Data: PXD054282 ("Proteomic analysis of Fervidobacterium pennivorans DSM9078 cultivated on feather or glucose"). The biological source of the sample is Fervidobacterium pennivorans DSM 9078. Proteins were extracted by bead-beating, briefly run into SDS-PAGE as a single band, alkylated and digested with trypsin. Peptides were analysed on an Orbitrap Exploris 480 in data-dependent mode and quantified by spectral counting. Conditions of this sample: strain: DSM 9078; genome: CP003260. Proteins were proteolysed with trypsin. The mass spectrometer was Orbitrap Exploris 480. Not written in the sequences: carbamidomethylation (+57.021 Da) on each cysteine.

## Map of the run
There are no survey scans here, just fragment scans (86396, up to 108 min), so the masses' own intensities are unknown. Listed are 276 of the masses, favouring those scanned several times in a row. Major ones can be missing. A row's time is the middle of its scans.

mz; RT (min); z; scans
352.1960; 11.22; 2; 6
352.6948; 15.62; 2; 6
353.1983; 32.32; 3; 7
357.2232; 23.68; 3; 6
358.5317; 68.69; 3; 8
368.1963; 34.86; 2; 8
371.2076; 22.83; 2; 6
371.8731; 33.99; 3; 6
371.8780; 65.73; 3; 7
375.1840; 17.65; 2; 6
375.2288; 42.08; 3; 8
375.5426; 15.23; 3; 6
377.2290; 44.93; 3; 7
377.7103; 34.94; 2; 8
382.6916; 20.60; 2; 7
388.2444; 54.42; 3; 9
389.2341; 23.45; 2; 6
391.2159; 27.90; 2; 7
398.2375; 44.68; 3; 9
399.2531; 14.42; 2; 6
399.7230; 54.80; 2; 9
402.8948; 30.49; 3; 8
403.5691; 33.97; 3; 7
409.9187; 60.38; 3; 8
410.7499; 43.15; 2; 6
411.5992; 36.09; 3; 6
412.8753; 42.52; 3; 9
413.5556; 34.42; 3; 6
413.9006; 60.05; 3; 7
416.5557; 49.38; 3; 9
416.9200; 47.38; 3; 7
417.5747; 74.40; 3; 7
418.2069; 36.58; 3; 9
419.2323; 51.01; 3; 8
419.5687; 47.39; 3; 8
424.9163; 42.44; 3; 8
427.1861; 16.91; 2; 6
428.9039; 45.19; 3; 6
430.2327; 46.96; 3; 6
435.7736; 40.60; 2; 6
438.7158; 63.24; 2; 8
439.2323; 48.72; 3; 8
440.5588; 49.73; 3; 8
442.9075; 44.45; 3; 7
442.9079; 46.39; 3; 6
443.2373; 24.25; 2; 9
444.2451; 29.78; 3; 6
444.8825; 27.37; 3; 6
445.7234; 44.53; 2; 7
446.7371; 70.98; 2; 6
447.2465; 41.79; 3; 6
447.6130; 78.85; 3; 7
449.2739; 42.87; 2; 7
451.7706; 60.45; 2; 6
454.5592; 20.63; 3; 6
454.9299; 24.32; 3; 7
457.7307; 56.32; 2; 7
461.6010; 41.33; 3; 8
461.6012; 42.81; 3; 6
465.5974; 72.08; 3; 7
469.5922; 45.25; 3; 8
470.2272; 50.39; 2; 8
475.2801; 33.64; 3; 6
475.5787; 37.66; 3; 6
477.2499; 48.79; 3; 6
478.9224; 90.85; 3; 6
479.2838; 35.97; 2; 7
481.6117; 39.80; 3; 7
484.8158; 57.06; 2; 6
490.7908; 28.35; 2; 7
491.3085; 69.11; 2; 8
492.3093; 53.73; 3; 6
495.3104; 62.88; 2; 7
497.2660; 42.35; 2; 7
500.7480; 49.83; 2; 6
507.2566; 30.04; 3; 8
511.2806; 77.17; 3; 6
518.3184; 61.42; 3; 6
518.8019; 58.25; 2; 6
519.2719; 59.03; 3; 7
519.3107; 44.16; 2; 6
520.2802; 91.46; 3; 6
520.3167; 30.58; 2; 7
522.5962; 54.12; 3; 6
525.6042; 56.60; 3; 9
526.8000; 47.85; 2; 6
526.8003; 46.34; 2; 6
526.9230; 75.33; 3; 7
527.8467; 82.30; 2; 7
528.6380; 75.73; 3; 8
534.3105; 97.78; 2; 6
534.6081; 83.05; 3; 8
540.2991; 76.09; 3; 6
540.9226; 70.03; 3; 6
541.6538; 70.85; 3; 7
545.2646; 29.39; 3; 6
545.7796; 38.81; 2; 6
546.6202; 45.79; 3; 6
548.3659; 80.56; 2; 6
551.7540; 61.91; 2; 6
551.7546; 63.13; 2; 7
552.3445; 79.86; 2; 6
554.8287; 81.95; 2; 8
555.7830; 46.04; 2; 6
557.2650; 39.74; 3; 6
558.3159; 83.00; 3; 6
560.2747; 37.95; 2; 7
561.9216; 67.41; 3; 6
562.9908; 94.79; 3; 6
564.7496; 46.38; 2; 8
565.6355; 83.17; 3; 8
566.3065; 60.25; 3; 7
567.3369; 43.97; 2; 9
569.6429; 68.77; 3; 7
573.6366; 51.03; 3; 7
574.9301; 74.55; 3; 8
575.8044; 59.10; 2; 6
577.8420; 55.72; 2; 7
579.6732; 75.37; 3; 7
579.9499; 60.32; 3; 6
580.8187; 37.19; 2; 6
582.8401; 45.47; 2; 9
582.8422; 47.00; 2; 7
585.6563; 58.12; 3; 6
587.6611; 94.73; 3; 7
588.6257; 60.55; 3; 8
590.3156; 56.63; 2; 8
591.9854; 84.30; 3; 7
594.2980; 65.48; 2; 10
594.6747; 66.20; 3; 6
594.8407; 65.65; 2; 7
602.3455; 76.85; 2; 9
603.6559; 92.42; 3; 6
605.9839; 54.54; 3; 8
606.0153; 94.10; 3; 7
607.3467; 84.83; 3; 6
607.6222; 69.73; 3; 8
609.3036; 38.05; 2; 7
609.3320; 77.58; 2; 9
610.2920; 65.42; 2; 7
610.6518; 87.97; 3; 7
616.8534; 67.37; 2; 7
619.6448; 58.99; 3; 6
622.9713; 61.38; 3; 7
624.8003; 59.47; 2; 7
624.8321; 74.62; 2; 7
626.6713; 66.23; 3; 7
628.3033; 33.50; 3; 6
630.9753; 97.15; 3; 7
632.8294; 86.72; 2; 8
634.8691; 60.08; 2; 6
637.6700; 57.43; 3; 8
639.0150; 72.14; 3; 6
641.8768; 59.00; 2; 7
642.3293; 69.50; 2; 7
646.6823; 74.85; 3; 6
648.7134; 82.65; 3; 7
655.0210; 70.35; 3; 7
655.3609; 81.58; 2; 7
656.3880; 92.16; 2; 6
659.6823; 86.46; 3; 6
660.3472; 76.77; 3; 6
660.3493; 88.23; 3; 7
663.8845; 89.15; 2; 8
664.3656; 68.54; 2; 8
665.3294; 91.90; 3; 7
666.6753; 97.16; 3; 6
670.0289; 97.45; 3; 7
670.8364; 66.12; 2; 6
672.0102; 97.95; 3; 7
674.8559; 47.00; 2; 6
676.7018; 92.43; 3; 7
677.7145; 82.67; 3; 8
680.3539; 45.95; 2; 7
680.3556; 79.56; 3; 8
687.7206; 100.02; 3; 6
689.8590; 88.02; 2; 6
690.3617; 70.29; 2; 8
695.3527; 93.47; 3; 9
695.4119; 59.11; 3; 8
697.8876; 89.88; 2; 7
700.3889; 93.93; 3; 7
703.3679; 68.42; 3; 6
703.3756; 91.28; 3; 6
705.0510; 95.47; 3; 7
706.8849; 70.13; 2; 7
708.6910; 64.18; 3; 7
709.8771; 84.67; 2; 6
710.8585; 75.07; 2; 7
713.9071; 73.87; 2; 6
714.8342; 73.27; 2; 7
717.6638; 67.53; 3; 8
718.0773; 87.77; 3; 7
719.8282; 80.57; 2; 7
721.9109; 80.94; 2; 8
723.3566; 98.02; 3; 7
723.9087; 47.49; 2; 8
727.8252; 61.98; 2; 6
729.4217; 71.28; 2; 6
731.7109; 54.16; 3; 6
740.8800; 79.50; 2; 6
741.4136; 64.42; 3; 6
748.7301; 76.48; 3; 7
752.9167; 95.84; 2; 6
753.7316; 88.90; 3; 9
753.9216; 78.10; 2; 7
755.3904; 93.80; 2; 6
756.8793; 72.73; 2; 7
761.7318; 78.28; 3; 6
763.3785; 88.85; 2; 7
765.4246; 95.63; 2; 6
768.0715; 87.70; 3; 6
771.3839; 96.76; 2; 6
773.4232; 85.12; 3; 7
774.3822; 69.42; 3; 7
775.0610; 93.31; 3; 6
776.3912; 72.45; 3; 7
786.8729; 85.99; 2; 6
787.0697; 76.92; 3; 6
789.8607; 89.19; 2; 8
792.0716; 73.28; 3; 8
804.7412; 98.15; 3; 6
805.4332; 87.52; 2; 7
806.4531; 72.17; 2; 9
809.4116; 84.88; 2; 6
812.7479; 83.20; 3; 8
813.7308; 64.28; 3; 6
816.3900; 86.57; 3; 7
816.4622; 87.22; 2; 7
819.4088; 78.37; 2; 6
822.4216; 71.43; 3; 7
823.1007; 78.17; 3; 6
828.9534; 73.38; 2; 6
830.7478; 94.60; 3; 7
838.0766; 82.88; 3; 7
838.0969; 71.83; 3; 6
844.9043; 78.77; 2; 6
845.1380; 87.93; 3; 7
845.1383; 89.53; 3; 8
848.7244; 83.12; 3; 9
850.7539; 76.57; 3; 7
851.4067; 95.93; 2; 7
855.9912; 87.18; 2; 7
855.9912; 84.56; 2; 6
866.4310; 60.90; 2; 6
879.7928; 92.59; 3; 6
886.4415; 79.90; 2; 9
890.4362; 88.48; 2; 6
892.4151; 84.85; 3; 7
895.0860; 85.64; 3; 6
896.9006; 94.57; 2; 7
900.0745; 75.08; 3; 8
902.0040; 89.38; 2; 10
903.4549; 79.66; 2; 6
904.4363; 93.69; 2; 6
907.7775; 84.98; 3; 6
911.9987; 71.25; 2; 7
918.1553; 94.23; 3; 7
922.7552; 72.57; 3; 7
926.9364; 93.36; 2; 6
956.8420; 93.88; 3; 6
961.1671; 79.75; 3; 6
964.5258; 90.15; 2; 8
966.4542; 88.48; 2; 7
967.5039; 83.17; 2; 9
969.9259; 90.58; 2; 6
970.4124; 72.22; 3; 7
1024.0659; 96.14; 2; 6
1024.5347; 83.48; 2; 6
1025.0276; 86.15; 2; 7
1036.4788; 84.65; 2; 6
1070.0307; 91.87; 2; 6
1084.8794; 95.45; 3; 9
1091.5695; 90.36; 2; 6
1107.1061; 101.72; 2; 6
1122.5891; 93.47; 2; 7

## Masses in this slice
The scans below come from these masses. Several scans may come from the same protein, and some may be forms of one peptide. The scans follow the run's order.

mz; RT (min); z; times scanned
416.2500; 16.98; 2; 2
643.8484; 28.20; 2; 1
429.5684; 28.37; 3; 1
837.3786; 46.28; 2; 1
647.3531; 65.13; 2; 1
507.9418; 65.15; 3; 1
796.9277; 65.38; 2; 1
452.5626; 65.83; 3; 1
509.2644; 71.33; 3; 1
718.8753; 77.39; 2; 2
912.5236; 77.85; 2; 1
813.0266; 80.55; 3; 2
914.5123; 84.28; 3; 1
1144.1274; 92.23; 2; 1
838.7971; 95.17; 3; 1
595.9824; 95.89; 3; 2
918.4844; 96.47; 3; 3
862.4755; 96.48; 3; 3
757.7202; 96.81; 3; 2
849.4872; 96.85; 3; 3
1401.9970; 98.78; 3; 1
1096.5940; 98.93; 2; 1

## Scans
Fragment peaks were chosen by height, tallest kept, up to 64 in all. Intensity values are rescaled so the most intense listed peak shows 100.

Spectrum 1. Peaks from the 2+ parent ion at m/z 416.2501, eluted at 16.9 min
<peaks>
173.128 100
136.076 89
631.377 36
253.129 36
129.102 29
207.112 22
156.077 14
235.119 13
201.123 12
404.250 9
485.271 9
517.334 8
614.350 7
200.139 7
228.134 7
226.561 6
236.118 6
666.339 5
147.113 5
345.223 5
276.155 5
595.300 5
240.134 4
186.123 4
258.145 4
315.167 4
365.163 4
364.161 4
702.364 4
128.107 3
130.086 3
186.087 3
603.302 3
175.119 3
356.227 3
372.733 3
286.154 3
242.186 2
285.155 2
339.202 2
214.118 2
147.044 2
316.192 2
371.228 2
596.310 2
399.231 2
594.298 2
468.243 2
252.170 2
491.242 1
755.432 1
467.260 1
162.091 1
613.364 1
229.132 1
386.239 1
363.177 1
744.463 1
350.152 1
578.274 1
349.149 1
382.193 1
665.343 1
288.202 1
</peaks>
Fragment ions: 147.113 -> y1, 276.155 -> y2, 404.250 -> y3, 517.334 -> y4, 631.377 -> y5, 316.192 -> y5²⁺, 744.463 -> y6, 372.733 -> y6²⁺, 201.123 -> b2, 315.167 -> b3, 129.102 -> y1-H2O, 130.086 -> y1-NH3, 258.145 -> y2-H2O, 386.239 -> y3-H2O, 613.364 -> y5-H2O, 614.350 -> y5-NH3, 173.128 -> a2, 356.227 -> NLK internal, 371.228 -> LKE internal, 485.271 -> NLKE internal
Matches:
1) SINLKEK (prob. 99%)

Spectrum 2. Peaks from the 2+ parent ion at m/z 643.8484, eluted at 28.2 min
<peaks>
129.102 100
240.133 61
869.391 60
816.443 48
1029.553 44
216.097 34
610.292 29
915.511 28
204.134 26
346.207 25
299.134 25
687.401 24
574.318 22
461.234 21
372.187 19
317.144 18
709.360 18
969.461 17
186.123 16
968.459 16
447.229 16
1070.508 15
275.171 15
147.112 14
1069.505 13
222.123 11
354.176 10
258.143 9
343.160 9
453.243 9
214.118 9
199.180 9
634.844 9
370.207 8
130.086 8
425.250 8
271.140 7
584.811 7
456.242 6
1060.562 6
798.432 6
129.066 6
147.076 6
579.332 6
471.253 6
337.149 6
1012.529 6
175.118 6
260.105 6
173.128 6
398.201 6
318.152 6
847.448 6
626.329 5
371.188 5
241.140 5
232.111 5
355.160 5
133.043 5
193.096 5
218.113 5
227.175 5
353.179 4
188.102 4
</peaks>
Fragment ions: 147.112 -> y1, 204.134 -> y2, 275.171 -> y3, 346.207 -> y4, 461.234 -> y5, 574.318 -> y6, 687.401 -> y7, 816.443 -> y8, 915.511 -> y9, 1029.553 -> y10, 579.332 -> y11²⁺, 258.143 -> b2, 372.187 -> b3, 471.253 -> b4, 1012.529 -> b9, 129.102 -> y1-H2O, 130.086 -> y1-NH3, 186.123 -> y2-H2O, 798.432 -> y8-H2O, 240.133 -> b2-H2O, 354.176 -> b3-H2O, 355.160 -> b3-NH3, 453.243 -> b4-H2O, 634.844 -> parent-H2O²⁺, 129.066 -> AG internal, 199.180 -> II-CO internal, 214.118 -> NV internal, 227.175 -> II internal, 343.160 -> NVE internal, 371.188 -> IDAA internal, 456.242 -> NVEI internal
Matches:
1) EKNVEIIDAAGK (prob. 99%)
Likely co-fragmented peptide: TNTVCVYGGTGR, charge 2, m/z 642.80; its peaks: 175.118 -> y1, 216.097 -> b2, 317.144 -> b3, 447.229 -> y5, 610.292 -> y6, 709.360 -> y7, 869.391 -> y8, 968.459 -> y9, 1069.505 -> y10

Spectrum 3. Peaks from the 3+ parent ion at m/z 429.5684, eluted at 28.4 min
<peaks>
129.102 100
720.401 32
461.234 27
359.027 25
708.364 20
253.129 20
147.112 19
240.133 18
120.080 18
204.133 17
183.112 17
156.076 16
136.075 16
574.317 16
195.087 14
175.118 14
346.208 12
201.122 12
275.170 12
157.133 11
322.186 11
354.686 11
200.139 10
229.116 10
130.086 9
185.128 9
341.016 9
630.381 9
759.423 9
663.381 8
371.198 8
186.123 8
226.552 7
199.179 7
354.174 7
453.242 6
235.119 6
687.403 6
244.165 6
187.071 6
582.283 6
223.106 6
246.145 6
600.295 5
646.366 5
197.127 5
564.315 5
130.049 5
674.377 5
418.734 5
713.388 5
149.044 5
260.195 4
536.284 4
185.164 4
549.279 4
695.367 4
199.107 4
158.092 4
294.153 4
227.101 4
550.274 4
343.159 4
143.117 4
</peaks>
The same neutral mass as scan 2, at another charge and at about the same time. Recurring here: scan 2's y1, y2, y3, y4, y5, y6 and y7.
Fragment ions: 147.112 -> y1, 204.133 -> y2, 275.170 -> y3, 346.208 -> y4, 461.234 -> y5, 574.317 -> y6, 687.403 -> y7, 600.295 -> b5, 129.102 -> y1-H2O, 130.086 -> y1-NH3, 186.123 -> y2-H2O, 240.133 -> b2-H2O, 354.174 -> b3-H2O, 453.242 -> b4-H2O, 582.283 -> b5-H2O, 695.367 -> b6-H2O, 343.159 -> NVE internal
Matches:
1) EKNVEIIDAAGK (prob. 99%)
Likely co-fragmented peptide: HGVIEFR, charge 2, m/z 429.23; its peaks: 175.118 -> y1, 195.087 -> b2, 294.153 -> b3, 322.186 -> y2, 536.284 -> b5, 564.315 -> y4, 663.381 -> y5, 720.401 -> y6

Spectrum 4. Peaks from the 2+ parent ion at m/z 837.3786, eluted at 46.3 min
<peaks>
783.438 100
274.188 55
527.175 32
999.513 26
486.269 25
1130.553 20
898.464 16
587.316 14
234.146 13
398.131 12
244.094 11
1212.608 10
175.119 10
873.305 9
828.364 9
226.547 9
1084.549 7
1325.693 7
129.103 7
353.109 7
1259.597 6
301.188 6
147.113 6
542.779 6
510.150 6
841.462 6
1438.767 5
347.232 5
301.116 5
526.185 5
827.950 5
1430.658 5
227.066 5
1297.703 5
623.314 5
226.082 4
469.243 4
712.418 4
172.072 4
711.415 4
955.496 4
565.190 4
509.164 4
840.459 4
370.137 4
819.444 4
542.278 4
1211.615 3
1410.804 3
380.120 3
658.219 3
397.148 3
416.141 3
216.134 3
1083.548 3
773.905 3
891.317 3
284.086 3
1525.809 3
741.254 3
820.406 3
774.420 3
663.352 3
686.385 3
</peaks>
Fragment ions: 175.119 -> y1, 274.188 -> y2, 486.269 -> y4, 587.316 -> y5, 686.385 -> y6, 783.438 -> y7, 898.464 -> y8, 999.513 -> y9, 1130.553 -> y10, 1259.597 -> y11, 1430.658 -> y13, 244.094 -> b2, 301.116 -> b3, 891.317 -> b8, 469.243 -> y4-NH3, 226.082 -> b2-H2O, 227.066 -> b2-NH3, 284.086 -> b3-NH3, 397.148 -> b4-H2O, 398.131 -> b4-NH3, 526.185 -> b5-H2O, 527.175 -> b5-NH3, 658.219 -> b6-NH3, 873.305 -> b8-H2O, 828.364 -> parent-H2O²⁺, 172.072 -> GN internal, 416.141 -> DGNE internal
Matches:
1) QDGNEMTDPVTPDVR (prob. 99%)

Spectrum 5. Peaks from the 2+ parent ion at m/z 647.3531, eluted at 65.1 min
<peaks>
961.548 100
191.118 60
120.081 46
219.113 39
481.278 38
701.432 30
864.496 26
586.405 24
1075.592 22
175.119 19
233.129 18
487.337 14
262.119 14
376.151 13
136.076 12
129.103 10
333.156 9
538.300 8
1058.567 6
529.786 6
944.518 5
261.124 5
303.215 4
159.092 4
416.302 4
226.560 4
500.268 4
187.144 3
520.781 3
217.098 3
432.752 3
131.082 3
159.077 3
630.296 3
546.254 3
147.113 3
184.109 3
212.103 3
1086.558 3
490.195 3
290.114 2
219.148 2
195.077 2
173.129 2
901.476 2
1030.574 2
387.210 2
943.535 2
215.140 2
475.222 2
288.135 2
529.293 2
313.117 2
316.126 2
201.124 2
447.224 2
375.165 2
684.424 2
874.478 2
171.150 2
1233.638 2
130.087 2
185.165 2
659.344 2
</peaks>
Fragment ions: 175.119 -> y1, 303.215 -> y2, 416.302 -> y3, 487.337 -> y4, 586.405 -> y5, 701.432 -> y6, 864.496 -> y7, 432.752 -> y7²⁺, 961.548 -> y8, 481.278 -> y8²⁺, 1075.592 -> y9, 538.300 -> y9²⁺, 219.113 -> b2, 333.156 -> b3, 943.535 -> y8-H2O, 944.518 -> y8-NH3, 1058.567 -> y9-NH3, 529.293 -> y9-H2O²⁺, 529.786 -> y9-NH3²⁺, 316.126 -> b3-NH3, 191.118 -> a2, 184.109 -> NP-CO internal, 212.103 -> NP internal, 233.129 -> PY-CO internal, 261.124 -> PY internal, 262.119 -> FN internal, 375.165 -> NPY internal, 376.151 -> PYD internal, 475.222 -> PYDV internal, 490.195 -> NPYD internal, 546.254 -> PYDVA internal, 659.344 -> PYDVAI internal, 120.081 -> F immonium, 136.076 -> Y immonium
Matches:
1) AFNPYDVAIKR (prob. 99%)

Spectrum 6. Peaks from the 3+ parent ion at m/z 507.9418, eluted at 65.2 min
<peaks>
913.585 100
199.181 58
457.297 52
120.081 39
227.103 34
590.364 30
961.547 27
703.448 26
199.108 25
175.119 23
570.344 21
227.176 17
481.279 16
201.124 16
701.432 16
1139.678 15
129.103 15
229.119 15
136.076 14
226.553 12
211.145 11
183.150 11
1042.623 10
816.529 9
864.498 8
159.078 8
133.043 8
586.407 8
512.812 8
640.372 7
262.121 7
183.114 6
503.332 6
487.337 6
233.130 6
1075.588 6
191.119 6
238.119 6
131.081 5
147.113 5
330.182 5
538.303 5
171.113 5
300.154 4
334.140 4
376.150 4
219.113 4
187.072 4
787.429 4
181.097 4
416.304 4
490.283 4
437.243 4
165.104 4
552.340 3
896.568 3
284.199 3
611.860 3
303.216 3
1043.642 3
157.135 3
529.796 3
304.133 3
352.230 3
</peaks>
Compared with scan 5, the neutral mass is about 228.11 Da heavier. Recurring here: scan 5's y4, y5, y6, y7, y8, y8²⁺, y9 and y9²⁺.
Fragment ions: 175.119 -> y1, 303.216 -> y2, 416.304 -> y3, 487.337 -> y4, 586.407 -> y5, 701.432 -> y6, 864.498 -> y7, 961.547 -> y8, 481.279 -> y8²⁺, 1075.588 -> y9, 538.303 -> y9²⁺, 229.119 -> b2, 300.154 -> b3, 201.124 -> a2, 284.199 -> VAI internal, 334.140 -> DAF internal, 376.150 -> PYD internal, 120.081 -> F immonium, 136.076 -> Y immonium
Matches:
1) IDAFNPYDVAIKR (prob. 99%)

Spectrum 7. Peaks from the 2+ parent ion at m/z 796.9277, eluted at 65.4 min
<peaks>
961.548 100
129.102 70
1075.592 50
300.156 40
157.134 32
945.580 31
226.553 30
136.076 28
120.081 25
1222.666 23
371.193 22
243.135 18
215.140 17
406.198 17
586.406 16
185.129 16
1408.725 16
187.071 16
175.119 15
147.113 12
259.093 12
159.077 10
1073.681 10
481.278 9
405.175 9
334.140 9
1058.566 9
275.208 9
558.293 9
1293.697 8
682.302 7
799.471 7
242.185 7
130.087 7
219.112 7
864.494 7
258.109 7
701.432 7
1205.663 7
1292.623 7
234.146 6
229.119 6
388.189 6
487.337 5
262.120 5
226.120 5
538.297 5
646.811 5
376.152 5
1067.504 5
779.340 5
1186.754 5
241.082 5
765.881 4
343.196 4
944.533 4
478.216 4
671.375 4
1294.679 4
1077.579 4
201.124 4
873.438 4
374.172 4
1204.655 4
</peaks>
Compared with scan 6, this peptide measures about 71.04 Da heavier. The peaks in common include scan 6's y4, y5, y6, y7, y8, y8²⁺, y9 and y9²⁺. Moved by the same mass: that scan's b2 to 300.156 (b3 here), b3 to 371.193 (b4 here).
Fragment ions: 175.119 -> y1, 487.337 -> y4, 586.406 -> y5, 701.432 -> y6, 864.494 -> y7, 961.548 -> y8, 481.278 -> y8²⁺, 1075.592 -> y9, 538.297 -> y9²⁺, 1222.666 -> y10, 1293.697 -> y11, 1408.725 -> y12, 185.129 -> b2, 300.156 -> b3, 371.193 -> b4, 1058.566 -> y9-NH3, 1204.655 -> y10-H2O, 157.134 -> a2, 343.196 -> a4, 159.077 -> DA-CO internal, 187.071 -> DA internal, 201.124 -> ID-CO internal, 219.112 -> AF internal, 229.119 -> ID internal, 242.185 -> IK internal, 262.120 -> FN internal, 334.140 -> DAF internal, 376.152 -> PYD internal, 120.081 -> F immonium, 136.076 -> Y immonium
Matches:
1) AIDAFNPYDVAIKR (prob. 99%)

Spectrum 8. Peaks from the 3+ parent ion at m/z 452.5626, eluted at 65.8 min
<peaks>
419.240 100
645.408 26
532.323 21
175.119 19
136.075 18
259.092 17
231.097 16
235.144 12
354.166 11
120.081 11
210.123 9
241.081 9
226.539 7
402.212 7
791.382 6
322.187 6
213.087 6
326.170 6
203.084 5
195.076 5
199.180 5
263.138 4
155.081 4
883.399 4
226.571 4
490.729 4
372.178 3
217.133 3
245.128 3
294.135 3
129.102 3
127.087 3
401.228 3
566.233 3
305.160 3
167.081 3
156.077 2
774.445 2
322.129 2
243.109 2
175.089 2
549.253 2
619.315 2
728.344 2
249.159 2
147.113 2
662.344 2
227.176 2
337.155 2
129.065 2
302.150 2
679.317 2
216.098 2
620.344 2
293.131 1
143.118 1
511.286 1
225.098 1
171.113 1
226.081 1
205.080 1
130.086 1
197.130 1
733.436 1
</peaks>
Fragment ions: 156.077 -> y1, 243.109 -> y2, 566.233 -> y5, 679.317 -> y6, 883.399 -> y8, 490.729 -> y9²⁺, 263.138 -> b2, 225.098 -> y2-H2O, 245.128 -> b2-H2O, 235.144 -> a2, 120.081 -> F immonium, 136.075 -> Y immonium
Matches:
1) YVLPGFIDAHSH (prob. 85%)

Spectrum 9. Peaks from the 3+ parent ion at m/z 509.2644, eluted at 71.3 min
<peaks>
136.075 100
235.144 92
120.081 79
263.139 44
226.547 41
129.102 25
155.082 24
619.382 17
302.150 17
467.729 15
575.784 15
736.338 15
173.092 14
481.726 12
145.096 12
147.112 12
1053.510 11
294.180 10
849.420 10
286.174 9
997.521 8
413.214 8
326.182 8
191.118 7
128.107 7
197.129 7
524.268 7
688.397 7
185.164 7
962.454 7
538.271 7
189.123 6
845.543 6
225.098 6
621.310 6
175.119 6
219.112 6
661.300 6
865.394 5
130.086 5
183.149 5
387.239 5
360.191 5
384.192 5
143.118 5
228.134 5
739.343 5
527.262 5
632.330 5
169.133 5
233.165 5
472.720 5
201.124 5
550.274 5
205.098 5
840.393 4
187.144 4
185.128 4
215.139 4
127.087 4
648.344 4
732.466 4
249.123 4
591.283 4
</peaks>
Against scan 8, the neutral mass is about 170.11 Da heavier. Shared peaks include scan 8's b2. Moved by the same mass: scan 8's y1 to 326.182 (y3 here), y2 to 413.214 (y4 here), y5 to 736.338 (y7 here), y6 to 849.420 (y8 here), y8 to 1053.510 (y10 here).
Fragment ions: 189.123 -> y2, 326.182 -> y3, 413.214 -> y4, 550.274 -> y5, 621.310 -> y6, 736.338 -> y7, 849.420 -> y8, 1053.510 -> y10, 527.262 -> y10²⁺, 575.784 -> y11²⁺, 384.192 -> y11³⁺, 632.330 -> y12²⁺, 263.139 -> b2, 302.150 -> y6-H2O²⁺, 235.144 -> a2, 127.087 -> PG-CO internal, 155.082 -> PG internal, 205.098 -> GF internal, 225.098 -> HS internal, 120.081 -> F immonium, 136.075 -> Y immonium
Matches:
1) YVLPGFIDAHSHIG (prob. 99%)

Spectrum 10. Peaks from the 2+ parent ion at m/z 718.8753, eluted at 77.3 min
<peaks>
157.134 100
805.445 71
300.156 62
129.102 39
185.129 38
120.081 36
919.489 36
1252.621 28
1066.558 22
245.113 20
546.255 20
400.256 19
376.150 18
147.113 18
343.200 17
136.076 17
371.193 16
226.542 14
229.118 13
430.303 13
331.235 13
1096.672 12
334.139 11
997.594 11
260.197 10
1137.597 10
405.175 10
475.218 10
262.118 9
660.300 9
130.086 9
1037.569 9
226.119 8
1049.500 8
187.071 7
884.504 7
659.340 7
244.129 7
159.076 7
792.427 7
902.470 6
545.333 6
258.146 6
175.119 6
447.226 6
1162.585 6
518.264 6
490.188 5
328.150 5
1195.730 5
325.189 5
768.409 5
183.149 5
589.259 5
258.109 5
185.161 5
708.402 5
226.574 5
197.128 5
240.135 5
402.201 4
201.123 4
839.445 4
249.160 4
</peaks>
Compared with scan 7, this peptide measures about 156.10 Da lighter. The peaks in common include that scan's b2, b3 and b4. Moved by the same mass: that scan's y4 to 331.235 (y3 here), y5 to 430.303 (y4 here), y6 to 545.333 (y5 here), y8 to 805.445 (y7 here), y9 to 919.489 (y8 here).
Fragment ions: 147.113 -> y1, 260.197 -> y2, 331.235 -> y3, 430.303 -> y4, 545.333 -> y5, 805.445 -> y7, 919.489 -> y8, 1066.558 -> y9, 1137.597 -> y10, 1252.621 -> y11, 185.129 -> b2, 300.156 -> b3, 371.193 -> b4, 518.264 -> b5, 129.102 -> y1-H2O, 130.086 -> y1-NH3, 902.470 -> y8-NH3, 157.134 -> a2, 343.200 -> a4, 159.076 -> DA-CO internal, 187.071 -> DA internal, 201.123 -> ID-CO internal, 229.118 -> ID internal, 262.118 -> FN internal, 334.139 -> DAF internal, 376.150 -> PYD internal, 447.226 -> IDAF internal, 475.218 -> PYDV internal, 546.255 -> PYDVA internal, 659.340 -> PYDVAI internal, 120.081 -> F immonium, 136.076 -> Y immonium
Matches:
1) AIDAFNPYDVAIK (prob. 99%)

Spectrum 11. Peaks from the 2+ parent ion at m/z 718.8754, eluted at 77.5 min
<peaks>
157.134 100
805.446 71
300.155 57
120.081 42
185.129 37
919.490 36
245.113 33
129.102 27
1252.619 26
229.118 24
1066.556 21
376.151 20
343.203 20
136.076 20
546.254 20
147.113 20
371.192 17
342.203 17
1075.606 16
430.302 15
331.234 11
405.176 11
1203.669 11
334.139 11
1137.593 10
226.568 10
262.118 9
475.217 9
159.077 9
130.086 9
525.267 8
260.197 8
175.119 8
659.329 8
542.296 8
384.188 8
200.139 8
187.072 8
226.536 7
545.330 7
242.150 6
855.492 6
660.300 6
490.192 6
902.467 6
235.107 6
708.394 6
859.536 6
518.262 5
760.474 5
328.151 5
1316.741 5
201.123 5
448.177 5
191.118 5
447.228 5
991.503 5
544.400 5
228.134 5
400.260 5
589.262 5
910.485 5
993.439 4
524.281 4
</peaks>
The same precursor as scan 10 and at about the same time. Shared peaks include scan 10's y3, y4, y5, y7, y8, y9, y10 and y11.
Fragment ions: 147.113 -> y1, 260.197 -> y2, 331.234 -> y3, 430.302 -> y4, 545.330 -> y5, 708.394 -> y6, 805.446 -> y7, 919.490 -> y8, 1066.556 -> y9, 1137.593 -> y10, 1252.619 -> y11, 185.129 -> b2, 300.155 -> b3, 371.192 -> b4, 518.262 -> b5, 129.102 -> y1-H2O, 130.086 -> y1-NH3, 902.467 -> y8-NH3, 525.267 -> y9-NH3²⁺, 157.134 -> a2, 159.077 -> DA-CO internal, 187.072 -> DA internal, 201.123 -> ID-CO internal, 229.118 -> ID internal, 262.118 -> FN internal, 334.139 -> DAF internal, 376.151 -> PYD internal, 447.228 -> IDAF internal, 475.217 -> PYDV internal, 490.192 -> NPYD internal, 546.254 -> PYDVA internal, 120.081 -> F immonium, 136.076 -> Y immonium
Matches:
1) AIDAFNPYDVAIK (prob. 99%)

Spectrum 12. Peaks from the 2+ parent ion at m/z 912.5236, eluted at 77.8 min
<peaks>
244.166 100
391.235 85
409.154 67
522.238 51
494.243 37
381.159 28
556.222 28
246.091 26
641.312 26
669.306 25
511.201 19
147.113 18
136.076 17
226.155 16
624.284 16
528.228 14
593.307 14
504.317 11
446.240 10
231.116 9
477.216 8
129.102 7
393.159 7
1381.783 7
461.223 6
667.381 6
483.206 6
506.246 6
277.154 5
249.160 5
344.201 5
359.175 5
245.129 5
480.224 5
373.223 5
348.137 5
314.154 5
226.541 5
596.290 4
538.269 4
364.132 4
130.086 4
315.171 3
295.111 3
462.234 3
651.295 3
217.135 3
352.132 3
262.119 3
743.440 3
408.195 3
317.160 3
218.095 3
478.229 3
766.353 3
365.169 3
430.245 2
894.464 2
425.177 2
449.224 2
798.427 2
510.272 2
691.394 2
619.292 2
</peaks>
Fragment ions: 147.113 -> y1, 743.440 -> y8, 1381.783 -> y15, 691.394 -> y15²⁺, 231.116 -> b2, 344.201 -> b3, 129.102 -> y1-H2O, 130.086 -> y1-NH3
Matches:
1) VMIVPGSANVIGGQGAIIK (prob. 30%)

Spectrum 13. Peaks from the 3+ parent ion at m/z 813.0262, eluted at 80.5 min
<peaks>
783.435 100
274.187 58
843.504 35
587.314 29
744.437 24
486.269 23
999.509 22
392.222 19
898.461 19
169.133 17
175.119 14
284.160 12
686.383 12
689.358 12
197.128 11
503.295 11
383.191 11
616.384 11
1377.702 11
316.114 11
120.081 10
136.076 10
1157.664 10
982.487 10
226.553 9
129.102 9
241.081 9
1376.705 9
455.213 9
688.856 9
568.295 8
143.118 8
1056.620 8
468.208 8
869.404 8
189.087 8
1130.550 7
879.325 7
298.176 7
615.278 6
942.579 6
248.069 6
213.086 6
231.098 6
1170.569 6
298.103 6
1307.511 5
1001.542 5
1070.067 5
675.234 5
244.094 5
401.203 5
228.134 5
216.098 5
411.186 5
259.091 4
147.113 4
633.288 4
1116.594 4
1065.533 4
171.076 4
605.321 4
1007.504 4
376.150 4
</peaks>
Against scan 4, the neutral mass is about 763.31 Da heavier. Shared peaks include scan 4's y2, y4, y5, y6, y7, y8, y9 and y10.
Fragment ions: 175.119 -> y1, 274.187 -> y2, 486.269 -> y4, 587.314 -> y5, 686.383 -> y6, 783.435 -> y7, 392.222 -> y7²⁺, 898.461 -> y8, 999.509 -> y9, 1130.550 -> y10, 259.091 -> b2, 316.114 -> b3, 633.288 -> b6, 1307.511 -> b12, 982.487 -> y9-NH3, 241.081 -> b2-H2O, 298.103 -> b3-H2O, 411.186 -> b4-H2O, 468.208 -> b5-H2O, 615.278 -> b6-H2O, 231.098 -> a2, 169.133 -> PV-CO internal, 197.128 -> PV internal, 213.086 -> DP internal, 216.098 -> QD-CO internal, 228.134 -> GIG internal, 244.094 -> QD internal, 298.176 -> PVT internal, 120.081 -> F immonium
Matches:
1) EEGIGFMQDGNEMTDPVTPDVR (prob. 99%)

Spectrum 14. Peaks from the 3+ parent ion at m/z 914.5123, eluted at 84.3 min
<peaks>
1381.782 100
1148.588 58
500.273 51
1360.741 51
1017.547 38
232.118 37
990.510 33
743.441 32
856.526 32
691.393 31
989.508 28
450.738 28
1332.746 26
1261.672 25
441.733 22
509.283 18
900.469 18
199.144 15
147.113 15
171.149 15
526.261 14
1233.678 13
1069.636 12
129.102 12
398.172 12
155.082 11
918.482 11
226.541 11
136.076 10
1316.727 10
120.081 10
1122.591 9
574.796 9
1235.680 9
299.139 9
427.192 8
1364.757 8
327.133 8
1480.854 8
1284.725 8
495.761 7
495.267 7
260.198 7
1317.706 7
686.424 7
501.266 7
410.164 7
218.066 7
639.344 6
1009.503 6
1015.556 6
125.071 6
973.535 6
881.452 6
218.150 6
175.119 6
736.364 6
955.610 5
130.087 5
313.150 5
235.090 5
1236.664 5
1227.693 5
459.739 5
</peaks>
Fragment ions: 147.113 -> y1, 260.198 -> y2, 686.424 -> y7, 743.441 -> y8, 856.526 -> y9, 1069.636 -> y11, 1227.693 -> y13, 1284.725 -> y14, 1381.782 -> y15, 691.393 -> y15²⁺, 1480.854 -> y16, 918.482 -> b9, 459.739 -> b9²⁺, 1017.547 -> b10, 509.283 -> b10²⁺, 1148.588 -> b11, 574.796 -> b11²⁺, 1261.672 -> b12, 1360.741 -> b13, 129.102 -> y1-H2O, 130.087 -> y1-NH3, 1364.757 -> y15-NH3, 495.267 -> b5-NH3, 900.469 -> b9-H2O, 450.738 -> b9-H2O²⁺, 500.273 -> b10-H2O²⁺, 1233.678 -> a12, 1332.746 -> a13, 155.082 -> PG internal, 313.150 -> PGSA internal, 427.192 -> PGSAN internal, 526.261 -> PGSANV internal, 120.081 -> F immonium
Matches:
1) RALNGGFTTVMIVPGSANVIGGQGAIIK (prob. 99%)

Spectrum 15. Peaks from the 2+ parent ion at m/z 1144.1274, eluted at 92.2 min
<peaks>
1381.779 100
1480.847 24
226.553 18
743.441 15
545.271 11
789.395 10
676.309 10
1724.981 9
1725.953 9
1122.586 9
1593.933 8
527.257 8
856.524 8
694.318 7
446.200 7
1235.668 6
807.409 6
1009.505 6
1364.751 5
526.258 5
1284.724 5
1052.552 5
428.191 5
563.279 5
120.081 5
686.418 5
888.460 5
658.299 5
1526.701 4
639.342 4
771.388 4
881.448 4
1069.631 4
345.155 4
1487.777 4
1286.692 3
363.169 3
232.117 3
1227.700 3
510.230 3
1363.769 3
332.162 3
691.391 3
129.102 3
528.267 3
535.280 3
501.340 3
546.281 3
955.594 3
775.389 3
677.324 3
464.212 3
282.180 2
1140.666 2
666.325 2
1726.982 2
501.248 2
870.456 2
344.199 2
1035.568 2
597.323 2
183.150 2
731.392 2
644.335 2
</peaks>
Relative to scan 14, the neutral mass is about 454.27 Da lighter. The peaks in common include scan 14's y8, y9, y11, y13, y14, y15, y15²⁺ and y16. Shifted by that mass: scan 14's b9 to 464.212 (b5 here), b10 to 563.279 (b6 here), b11 to 694.318 (b7 here), b12 to 807.409 (b8 here).
Fragment ions: 501.340 -> y5, 686.418 -> y7, 743.441 -> y8, 856.524 -> y9, 955.594 -> y10, 1069.631 -> y11, 1140.666 -> y12, 1227.700 -> y13, 1284.724 -> y14, 1381.779 -> y15, 691.391 -> y15²⁺, 1480.847 -> y16, 1593.933 -> y17, 1724.981 -> y18, 363.169 -> b4, 464.212 -> b5, 563.279 -> b6, 694.318 -> b7, 807.409 -> b8, 129.102 -> y1-H2O, 1363.769 -> y15-H2O, 1364.751 -> y15-NH3, 345.155 -> b4-H2O, 446.200 -> b5-H2O, 545.271 -> b6-H2O, 676.309 -> b7-H2O, 789.395 -> b8-H2O, 888.460 -> b9-H2O, 666.325 -> a7, 332.162 -> TVM internal, 344.199 -> VMI internal, 526.258 -> PGSANV internal, 120.081 -> F immonium
Matches:
1) GGFTTVMIVPGSANVIGGQGAIIK (prob. 99%)

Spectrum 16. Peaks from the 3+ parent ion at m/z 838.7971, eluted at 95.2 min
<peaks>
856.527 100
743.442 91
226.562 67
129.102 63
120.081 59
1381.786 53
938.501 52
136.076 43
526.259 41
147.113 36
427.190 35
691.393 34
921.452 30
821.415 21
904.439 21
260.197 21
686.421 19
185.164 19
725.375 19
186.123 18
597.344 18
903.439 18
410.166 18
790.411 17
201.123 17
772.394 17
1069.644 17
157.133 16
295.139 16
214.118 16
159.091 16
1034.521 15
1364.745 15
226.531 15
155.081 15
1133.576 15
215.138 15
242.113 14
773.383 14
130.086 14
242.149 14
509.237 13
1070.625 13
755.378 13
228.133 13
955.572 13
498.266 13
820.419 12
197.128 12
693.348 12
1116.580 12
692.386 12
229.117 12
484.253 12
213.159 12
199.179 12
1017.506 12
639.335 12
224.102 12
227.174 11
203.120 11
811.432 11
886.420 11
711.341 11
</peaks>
Compared with scan 15, the neutral mass is about 227.13 Da heavier. Recurring here: scan 15's y7, y8, y9, y11, y15 and y15²⁺. Moved by the same mass: that scan's b6 to 790.411 (b8 here), b7 to 921.452 (b9 here).
Fragment ions: 147.113 -> y1, 260.197 -> y2, 686.421 -> y7, 743.442 -> y8, 856.527 -> y9, 1069.644 -> y11, 1381.786 -> y15, 691.393 -> y15²⁺, 228.133 -> b2, 790.411 -> b8, 921.452 -> b9, 129.102 -> y1-H2O, 130.086 -> y1-NH3, 1364.745 -> y15-NH3, 772.394 -> b8-H2O, 773.383 -> b8-NH3, 903.439 -> b9-H2O, 1017.506 -> b10-NH3, 1116.580 -> b11-NH3, 155.081 -> PG internal, 185.164 -> IV-CO internal, 186.123 -> NV-CO internal, 197.128 -> VP internal, 199.179 -> II-CO internal, 201.123 -> TV internal, 213.159 -> IV internal, 214.118 -> NV internal, 224.102 -> PGS-H2O internal, 227.174 -> II internal, 242.113 -> PGS internal, 242.149 -> GAI internal, 526.259 -> PGSANV internal, 120.081 -> F immonium
Matches:
1) LNGGFTTVMIVPGSANVIGGQGAIIK (prob. 90%)

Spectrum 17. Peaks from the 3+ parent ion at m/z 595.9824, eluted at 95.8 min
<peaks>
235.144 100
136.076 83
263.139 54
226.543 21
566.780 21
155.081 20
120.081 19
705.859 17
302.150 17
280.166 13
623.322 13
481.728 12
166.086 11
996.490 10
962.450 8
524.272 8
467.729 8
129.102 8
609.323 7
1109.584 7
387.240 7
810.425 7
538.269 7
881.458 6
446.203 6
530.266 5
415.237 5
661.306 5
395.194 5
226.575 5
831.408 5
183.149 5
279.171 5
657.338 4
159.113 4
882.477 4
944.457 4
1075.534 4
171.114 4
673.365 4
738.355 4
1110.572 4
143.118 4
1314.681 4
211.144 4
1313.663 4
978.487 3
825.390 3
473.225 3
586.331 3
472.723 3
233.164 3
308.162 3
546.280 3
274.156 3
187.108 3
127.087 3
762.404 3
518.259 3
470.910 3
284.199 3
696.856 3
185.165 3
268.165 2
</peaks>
Against scan 9, this peptide measures about 260.15 Da heavier. Shared peaks include scan 9's b2. Shifted by that mass: that scan's y3 to 586.331 (y5 here), y4 to 673.365 (y6 here), y5 to 810.425 (y7 here), y6 to 881.458 (y8 here), y7 to 996.490 (y9 here).
Fragment ions: 166.086 -> y1, 279.171 -> y2, 586.331 -> y5, 673.365 -> y6, 810.425 -> y7, 881.458 -> y8, 996.490 -> y9, 1109.584 -> y10, 1313.663 -> y12, 657.338 -> y12²⁺, 705.859 -> y13²⁺, 470.910 -> y13³⁺, 762.404 -> y14²⁺, 263.139 -> b2, 978.487 -> y9-H2O, 546.280 -> y10-H2O²⁺, 696.856 -> y13-H2O²⁺, 235.144 -> a2, 127.087 -> PG-CO internal, 143.118 -> IG-CO internal, 155.081 -> PG internal, 171.114 -> IG internal, 183.149 -> LP-CO internal, 211.144 -> LP internal, 268.165 -> LPG internal, 284.199 -> IGL internal, 302.150 -> PGF internal, 415.237 -> LPGF internal, 120.081 -> F immonium, 136.076 -> Y immonium
Matches:
1) YVLPGFIDAHSHIGLF (prob. 99%)

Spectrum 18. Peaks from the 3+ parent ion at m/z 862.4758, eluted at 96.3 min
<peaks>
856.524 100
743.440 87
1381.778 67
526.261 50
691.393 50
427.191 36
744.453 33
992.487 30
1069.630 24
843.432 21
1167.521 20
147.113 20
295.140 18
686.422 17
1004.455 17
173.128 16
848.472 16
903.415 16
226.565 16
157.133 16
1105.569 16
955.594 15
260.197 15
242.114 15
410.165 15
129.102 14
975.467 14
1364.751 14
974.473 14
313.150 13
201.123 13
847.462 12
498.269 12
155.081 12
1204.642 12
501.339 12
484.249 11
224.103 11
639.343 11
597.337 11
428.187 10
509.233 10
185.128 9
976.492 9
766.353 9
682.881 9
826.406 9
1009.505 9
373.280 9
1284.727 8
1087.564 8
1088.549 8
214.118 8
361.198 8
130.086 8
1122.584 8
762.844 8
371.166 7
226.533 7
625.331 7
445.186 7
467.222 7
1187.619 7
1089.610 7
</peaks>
Against scan 16, this peptide measures about 71.04 Da heavier. Recurring here: that scan's y1, y2, y7, y8, y9, y11, y15 and y15²⁺. Moved by the same mass: scan 16's b9 to 992.487 (b10 here).
Fragment ions: 147.113 -> y1, 260.197 -> y2, 373.280 -> y3, 501.339 -> y5, 686.422 -> y7, 743.440 -> y8, 856.524 -> y9, 955.594 -> y10, 1069.630 -> y11, 1284.727 -> y14, 1381.778 -> y15, 691.393 -> y15²⁺, 185.128 -> b2, 992.487 -> b10, 1105.569 -> b11, 1204.642 -> b12, 129.102 -> y1-H2O, 130.086 -> y1-NH3, 1364.751 -> y15-NH3, 682.881 -> y15-NH3²⁺, 843.432 -> b9-H2O, 974.473 -> b10-H2O, 975.467 -> b10-NH3, 1087.564 -> b11-H2O, 1088.549 -> b11-NH3, 1187.619 -> b12-NH3, 157.133 -> a2, 155.081 -> PG internal, 173.128 -> TV-CO internal, 201.123 -> TV internal, 214.118 -> NV internal, 224.103 -> PGS-H2O internal, 242.114 -> PGS internal, 313.150 -> PGSA internal, 427.191 -> PGSAN internal, 526.261 -> PGSANV internal
Matches:
1) ALNGGFTTVMIVPGSANVIGGQGAIIK (prob. 99%)

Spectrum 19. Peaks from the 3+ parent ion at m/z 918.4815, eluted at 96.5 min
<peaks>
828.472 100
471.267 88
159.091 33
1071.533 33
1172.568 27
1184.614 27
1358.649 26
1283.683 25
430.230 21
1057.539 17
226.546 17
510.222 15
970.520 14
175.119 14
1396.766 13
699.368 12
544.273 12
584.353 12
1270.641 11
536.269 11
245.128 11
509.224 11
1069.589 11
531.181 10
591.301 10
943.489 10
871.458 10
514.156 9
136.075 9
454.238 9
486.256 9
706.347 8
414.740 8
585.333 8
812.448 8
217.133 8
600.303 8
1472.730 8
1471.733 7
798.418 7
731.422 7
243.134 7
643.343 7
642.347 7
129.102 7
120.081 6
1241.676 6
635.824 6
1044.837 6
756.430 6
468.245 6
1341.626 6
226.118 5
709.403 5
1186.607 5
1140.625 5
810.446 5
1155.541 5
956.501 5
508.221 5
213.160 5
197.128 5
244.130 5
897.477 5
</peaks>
Fragment ions: 175.119 -> y1, 471.267 -> y4, 584.353 -> y5, 731.422 -> y6, 828.472 -> y7, 414.740 -> y7²⁺, 943.489 -> y8, 1057.539 -> y9, 244.130 -> b3, 486.256 -> b5, 642.347 -> b7, 956.501 -> b10, 1071.533 -> b11, 536.269 -> b11²⁺, 1184.614 -> b12, 1283.683 -> b13, 1396.766 -> b14, 454.238 -> y4-NH3, 226.118 -> b3-H2O, 468.245 -> b5-H2O, 129.102 -> a2, 213.160 -> IV internal, 217.133 -> PF-CO internal, 243.134 -> LE internal, 245.128 -> PF internal, 120.081 -> F immonium, 159.091 -> W immonium
Matches:
1) VGSLEVGKDADIVIWNNDPFLPQAR (prob. 99%)

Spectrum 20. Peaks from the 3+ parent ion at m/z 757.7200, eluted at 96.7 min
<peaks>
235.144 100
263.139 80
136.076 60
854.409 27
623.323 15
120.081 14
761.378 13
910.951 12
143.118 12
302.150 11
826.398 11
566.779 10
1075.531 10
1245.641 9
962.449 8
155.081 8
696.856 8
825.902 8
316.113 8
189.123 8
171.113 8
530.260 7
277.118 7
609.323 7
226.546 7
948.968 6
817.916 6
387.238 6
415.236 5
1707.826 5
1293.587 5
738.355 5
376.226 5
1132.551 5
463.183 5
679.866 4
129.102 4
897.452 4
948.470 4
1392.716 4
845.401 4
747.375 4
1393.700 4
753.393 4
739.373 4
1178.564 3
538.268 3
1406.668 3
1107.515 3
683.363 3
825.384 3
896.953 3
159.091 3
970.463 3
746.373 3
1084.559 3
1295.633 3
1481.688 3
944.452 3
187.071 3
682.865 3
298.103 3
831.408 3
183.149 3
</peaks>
Relative to scan 17, the neutral mass is about 485.21 Da heavier. Shared peaks include that scan's b2. Moved by the same mass, divided by the ion's charge: that scan's y7 to 1295.633 (y12 here), y9 to 1481.688 (y14 here), y13²⁺ to 948.470 (y18²⁺ here).
Fragment ions: 189.123 -> y2, 1295.633 -> y12, 1481.688 -> y14, 948.470 -> y18²⁺, 263.139 -> b2, 376.226 -> b3, 948.968 -> b17²⁺, 171.113 -> y2-H2O, 746.373 -> y7-H2O, 235.144 -> a2, 155.081 -> PG internal, 187.071 -> DA internal, 277.118 -> FE internal, 298.103 -> EEG-H2O internal, 302.150 -> PGF internal, 316.113 -> EEG internal, 415.236 -> LPGF internal, 463.183 -> FEEG internal, 530.260 -> PGFID internal, 120.081 -> F immonium, 136.076 -> Y immonium
Matches:
1) YVLPGFIDAHSHIGLFEEGIG (prob. 60%)

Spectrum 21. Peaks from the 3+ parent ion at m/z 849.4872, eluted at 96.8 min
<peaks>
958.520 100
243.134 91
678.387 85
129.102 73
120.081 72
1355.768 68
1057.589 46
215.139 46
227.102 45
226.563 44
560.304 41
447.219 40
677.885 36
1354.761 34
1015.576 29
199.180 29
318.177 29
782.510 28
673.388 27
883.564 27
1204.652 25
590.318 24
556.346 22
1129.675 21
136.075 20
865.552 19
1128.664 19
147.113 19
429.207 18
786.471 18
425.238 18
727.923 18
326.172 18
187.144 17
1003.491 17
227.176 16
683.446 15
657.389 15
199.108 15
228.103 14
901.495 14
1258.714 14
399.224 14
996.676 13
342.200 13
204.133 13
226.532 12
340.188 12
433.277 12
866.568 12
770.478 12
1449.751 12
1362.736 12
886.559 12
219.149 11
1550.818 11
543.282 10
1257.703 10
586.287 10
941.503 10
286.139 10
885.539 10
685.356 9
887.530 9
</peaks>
Fragment ions: 147.113 -> y1, 204.133 -> y2, 318.177 -> y3, 447.219 -> y4, 560.304 -> y5, 673.388 -> y6, 786.471 -> y7, 901.495 -> y8, 958.520 -> y9, 1057.589 -> y10, 1204.652 -> y11, 1362.736 -> y13, 1449.751 -> y14, 1550.818 -> y15, 227.176 -> b2, 683.446 -> b7, 782.510 -> b8, 883.564 -> b9, 129.102 -> y1-H2O, 429.207 -> y4-H2O, 543.282 -> y5-NH3, 941.503 -> y9-NH3, 865.552 -> b9-H2O, 433.277 -> b9-H2O²⁺, 199.180 -> a2, 187.144 -> TL-CO internal, 215.139 -> TL internal, 243.134 -> IE internal, 286.139 -> GDL internal, 342.200 -> DLL internal, 399.224 -> GDLL internal, 120.081 -> F immonium
Matches:
1) LIKGGTLVTITSGTFVGDLLIENGK (prob. 75%)
2) LIKGGTLVTITSGTFVGDILIENGK (prob. 25%)

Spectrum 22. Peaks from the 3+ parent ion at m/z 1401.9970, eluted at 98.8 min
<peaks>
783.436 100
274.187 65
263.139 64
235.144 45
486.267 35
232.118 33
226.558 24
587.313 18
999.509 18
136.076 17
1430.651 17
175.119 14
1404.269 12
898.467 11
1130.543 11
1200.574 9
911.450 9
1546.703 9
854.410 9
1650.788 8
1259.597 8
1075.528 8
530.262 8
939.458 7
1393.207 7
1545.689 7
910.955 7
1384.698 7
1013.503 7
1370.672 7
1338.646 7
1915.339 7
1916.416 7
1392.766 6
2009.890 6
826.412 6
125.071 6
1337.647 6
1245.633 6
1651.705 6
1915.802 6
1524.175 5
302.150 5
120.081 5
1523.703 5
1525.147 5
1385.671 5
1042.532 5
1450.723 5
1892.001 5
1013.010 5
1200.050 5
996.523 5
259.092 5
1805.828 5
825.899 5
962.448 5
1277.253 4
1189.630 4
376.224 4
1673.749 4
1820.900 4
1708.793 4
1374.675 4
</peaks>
Against scan 13, this peptide measures about 1766.91 Da heavier. Recurring here: scan 13's y1, y2, y4, y5, y7, y8, y9 and y10.
Fragment ions: 175.119 -> y1, 274.187 -> y2, 486.267 -> y4, 587.313 -> y5, 783.436 -> y7, 898.467 -> y8, 999.509 -> y9, 1130.543 -> y10, 1259.597 -> y11, 1430.651 -> y13, 1545.689 -> y14, 1673.749 -> y15, 263.139 -> b2, 376.224 -> b3, 1337.647 -> b12, 1450.723 -> b13, 1013.503 -> b18²⁺, 235.144 -> a2, 259.092 -> EE internal, 302.150 -> PGF internal, 530.262 -> PGFID internal, 120.081 -> F immonium, 136.076 -> Y immonium, 1338.646 -> b12+i, 1546.703 -> y14+i
Matches:
1) YVLPGFIDAHSHIGLFEEGIGFMQDGNEMTDPVTPDVR (prob. 90%)

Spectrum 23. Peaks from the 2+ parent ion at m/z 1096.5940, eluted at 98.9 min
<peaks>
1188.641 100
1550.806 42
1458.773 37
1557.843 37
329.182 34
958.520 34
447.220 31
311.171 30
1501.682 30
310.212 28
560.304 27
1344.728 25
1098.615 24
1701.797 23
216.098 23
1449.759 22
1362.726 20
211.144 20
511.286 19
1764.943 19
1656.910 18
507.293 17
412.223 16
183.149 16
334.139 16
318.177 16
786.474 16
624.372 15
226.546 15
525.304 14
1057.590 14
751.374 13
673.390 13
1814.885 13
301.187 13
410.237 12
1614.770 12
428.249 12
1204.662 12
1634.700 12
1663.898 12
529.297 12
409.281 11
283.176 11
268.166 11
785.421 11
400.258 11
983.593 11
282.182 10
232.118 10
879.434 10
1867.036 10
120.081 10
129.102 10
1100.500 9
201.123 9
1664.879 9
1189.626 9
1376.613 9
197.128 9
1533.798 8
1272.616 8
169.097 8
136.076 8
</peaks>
Fragment ions: 318.177 -> y3, 447.220 -> y4, 560.304 -> y5, 673.390 -> y6, 786.474 -> y7, 958.520 -> y9, 1057.590 -> y10, 1204.662 -> y11, 1362.726 -> y13, 1449.759 -> y14, 1550.806 -> y15, 1663.898 -> y16, 1764.943 -> y17, 216.098 -> b3, 329.182 -> b4, 428.249 -> b5, 529.297 -> b6, 129.102 -> y1-H2O, 1344.728 -> y13-H2O, 311.171 -> b4-H2O, 410.237 -> b5-H2O, 511.286 -> b6-H2O, 624.372 -> b7-H2O, 301.187 -> a4, 400.258 -> a5, 201.123 -> VT internal, 120.081 -> F immonium
Matches:
1) GGTLVTITSGTFVGDLLIENGK (prob. 75%)
2) GGTLVTITSGTFVGDILIENGK (prob. 25%)

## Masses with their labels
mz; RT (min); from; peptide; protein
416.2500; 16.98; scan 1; SINLKEK; Amidohydrolase, imidazolonepropionase (H9UB97)
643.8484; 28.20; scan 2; EKNVEIIDAAGK; Amidohydrolase, imidazolonepropionase (H9UB97)
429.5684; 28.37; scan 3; EKNVEIIDAAGK; Amidohydrolase, imidazolonepropionase (H9UB97)
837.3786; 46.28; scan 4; QDGNEMTDPVTPDVR; Amidohydrolase, imidazolonepropionase (H9UB97)
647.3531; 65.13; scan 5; AFNPYDVAIKR; Amidohydrolase, imidazolonepropionase (H9UB97)
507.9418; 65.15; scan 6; IDAFNPYDVAIKR; Amidohydrolase, imidazolonepropionase (H9UB97)
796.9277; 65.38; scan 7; AIDAFNPYDVAIKR; Amidohydrolase, imidazolonepropionase (H9UB97)
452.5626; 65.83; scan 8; YVLPGFIDAHSH; Amidohydrolase, imidazolonepropionase (H9UB97)
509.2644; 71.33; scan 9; YVLPGFIDAHSHIG; Amidohydrolase, imidazolonepropionase (H9UB97)
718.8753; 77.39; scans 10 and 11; AIDAFNPYDVAIK; Amidohydrolase, imidazolonepropionase (H9UB97)
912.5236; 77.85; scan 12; VMIVPGSANVIGGQGAIIK (only a guess); Amidohydrolase, imidazolonepropionase (H9UB97), if the peptide is right
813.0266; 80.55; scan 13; EEGIGFMQDGNEMTDPVTPDVR; Amidohydrolase, imidazolonepropionase (H9UB97)
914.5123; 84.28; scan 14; RALNGGFTTVMIVPGSANVIGGQGAIIK; Amidohydrolase, imidazolonepropionase (H9UB97)
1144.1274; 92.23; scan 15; GGFTTVMIVPGSANVIGGQGAIIK; Amidohydrolase, imidazolonepropionase (H9UB97)
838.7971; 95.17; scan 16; LNGGFTTVMIVPGSANVIGGQGAIIK; Amidohydrolase, imidazolonepropionase (H9UB97)
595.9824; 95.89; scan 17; YVLPGFIDAHSHIGLF; Amidohydrolase, imidazolonepropionase (H9UB97)
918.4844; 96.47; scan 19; VGSLEVGKDADIVIWNNDPFLPQAR; a variant or close relative of Amidohydrolase, imidazolonepropionase (H9UB97)
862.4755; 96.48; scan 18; ALNGGFTTVMIVPGSANVIGGQGAIIK; Amidohydrolase, imidazolonepropionase (H9UB97)
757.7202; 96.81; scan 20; YVLPGFIDAHSHIGLFEEGIG (uncertain); Amidohydrolase, imidazolonepropionase (H9UB97), if the peptide is right
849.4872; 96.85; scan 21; LIKGGTLVTITSGTFVGDLLIENGK (I or L uncertain); Amidohydrolase, imidazolonepropionase (H9UB97)
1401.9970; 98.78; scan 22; YVLPGFIDAHSHIGLFEEGIGFMQDGNEMTDPVTPDVR; Amidohydrolase, imidazolonepropionase (H9UB97)
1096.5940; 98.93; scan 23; GGTLVTITSGTFVGDLLIENGK (I or L uncertain); Amidohydrolase, imidazolonepropionase (H9UB97)

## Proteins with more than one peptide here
- Scans 1, 2, 3, 4, 5, 6, 7, 8, 9, 10, 11, 13, 14, 15, 16, 17, 18, 19, 21, 22 and 23: 19 peptides of Amidohydrolase, imidazolonepropionase (Ferpe_0662, H9UB97) or of its close relatives. Scans 12 and 20 may belong here too.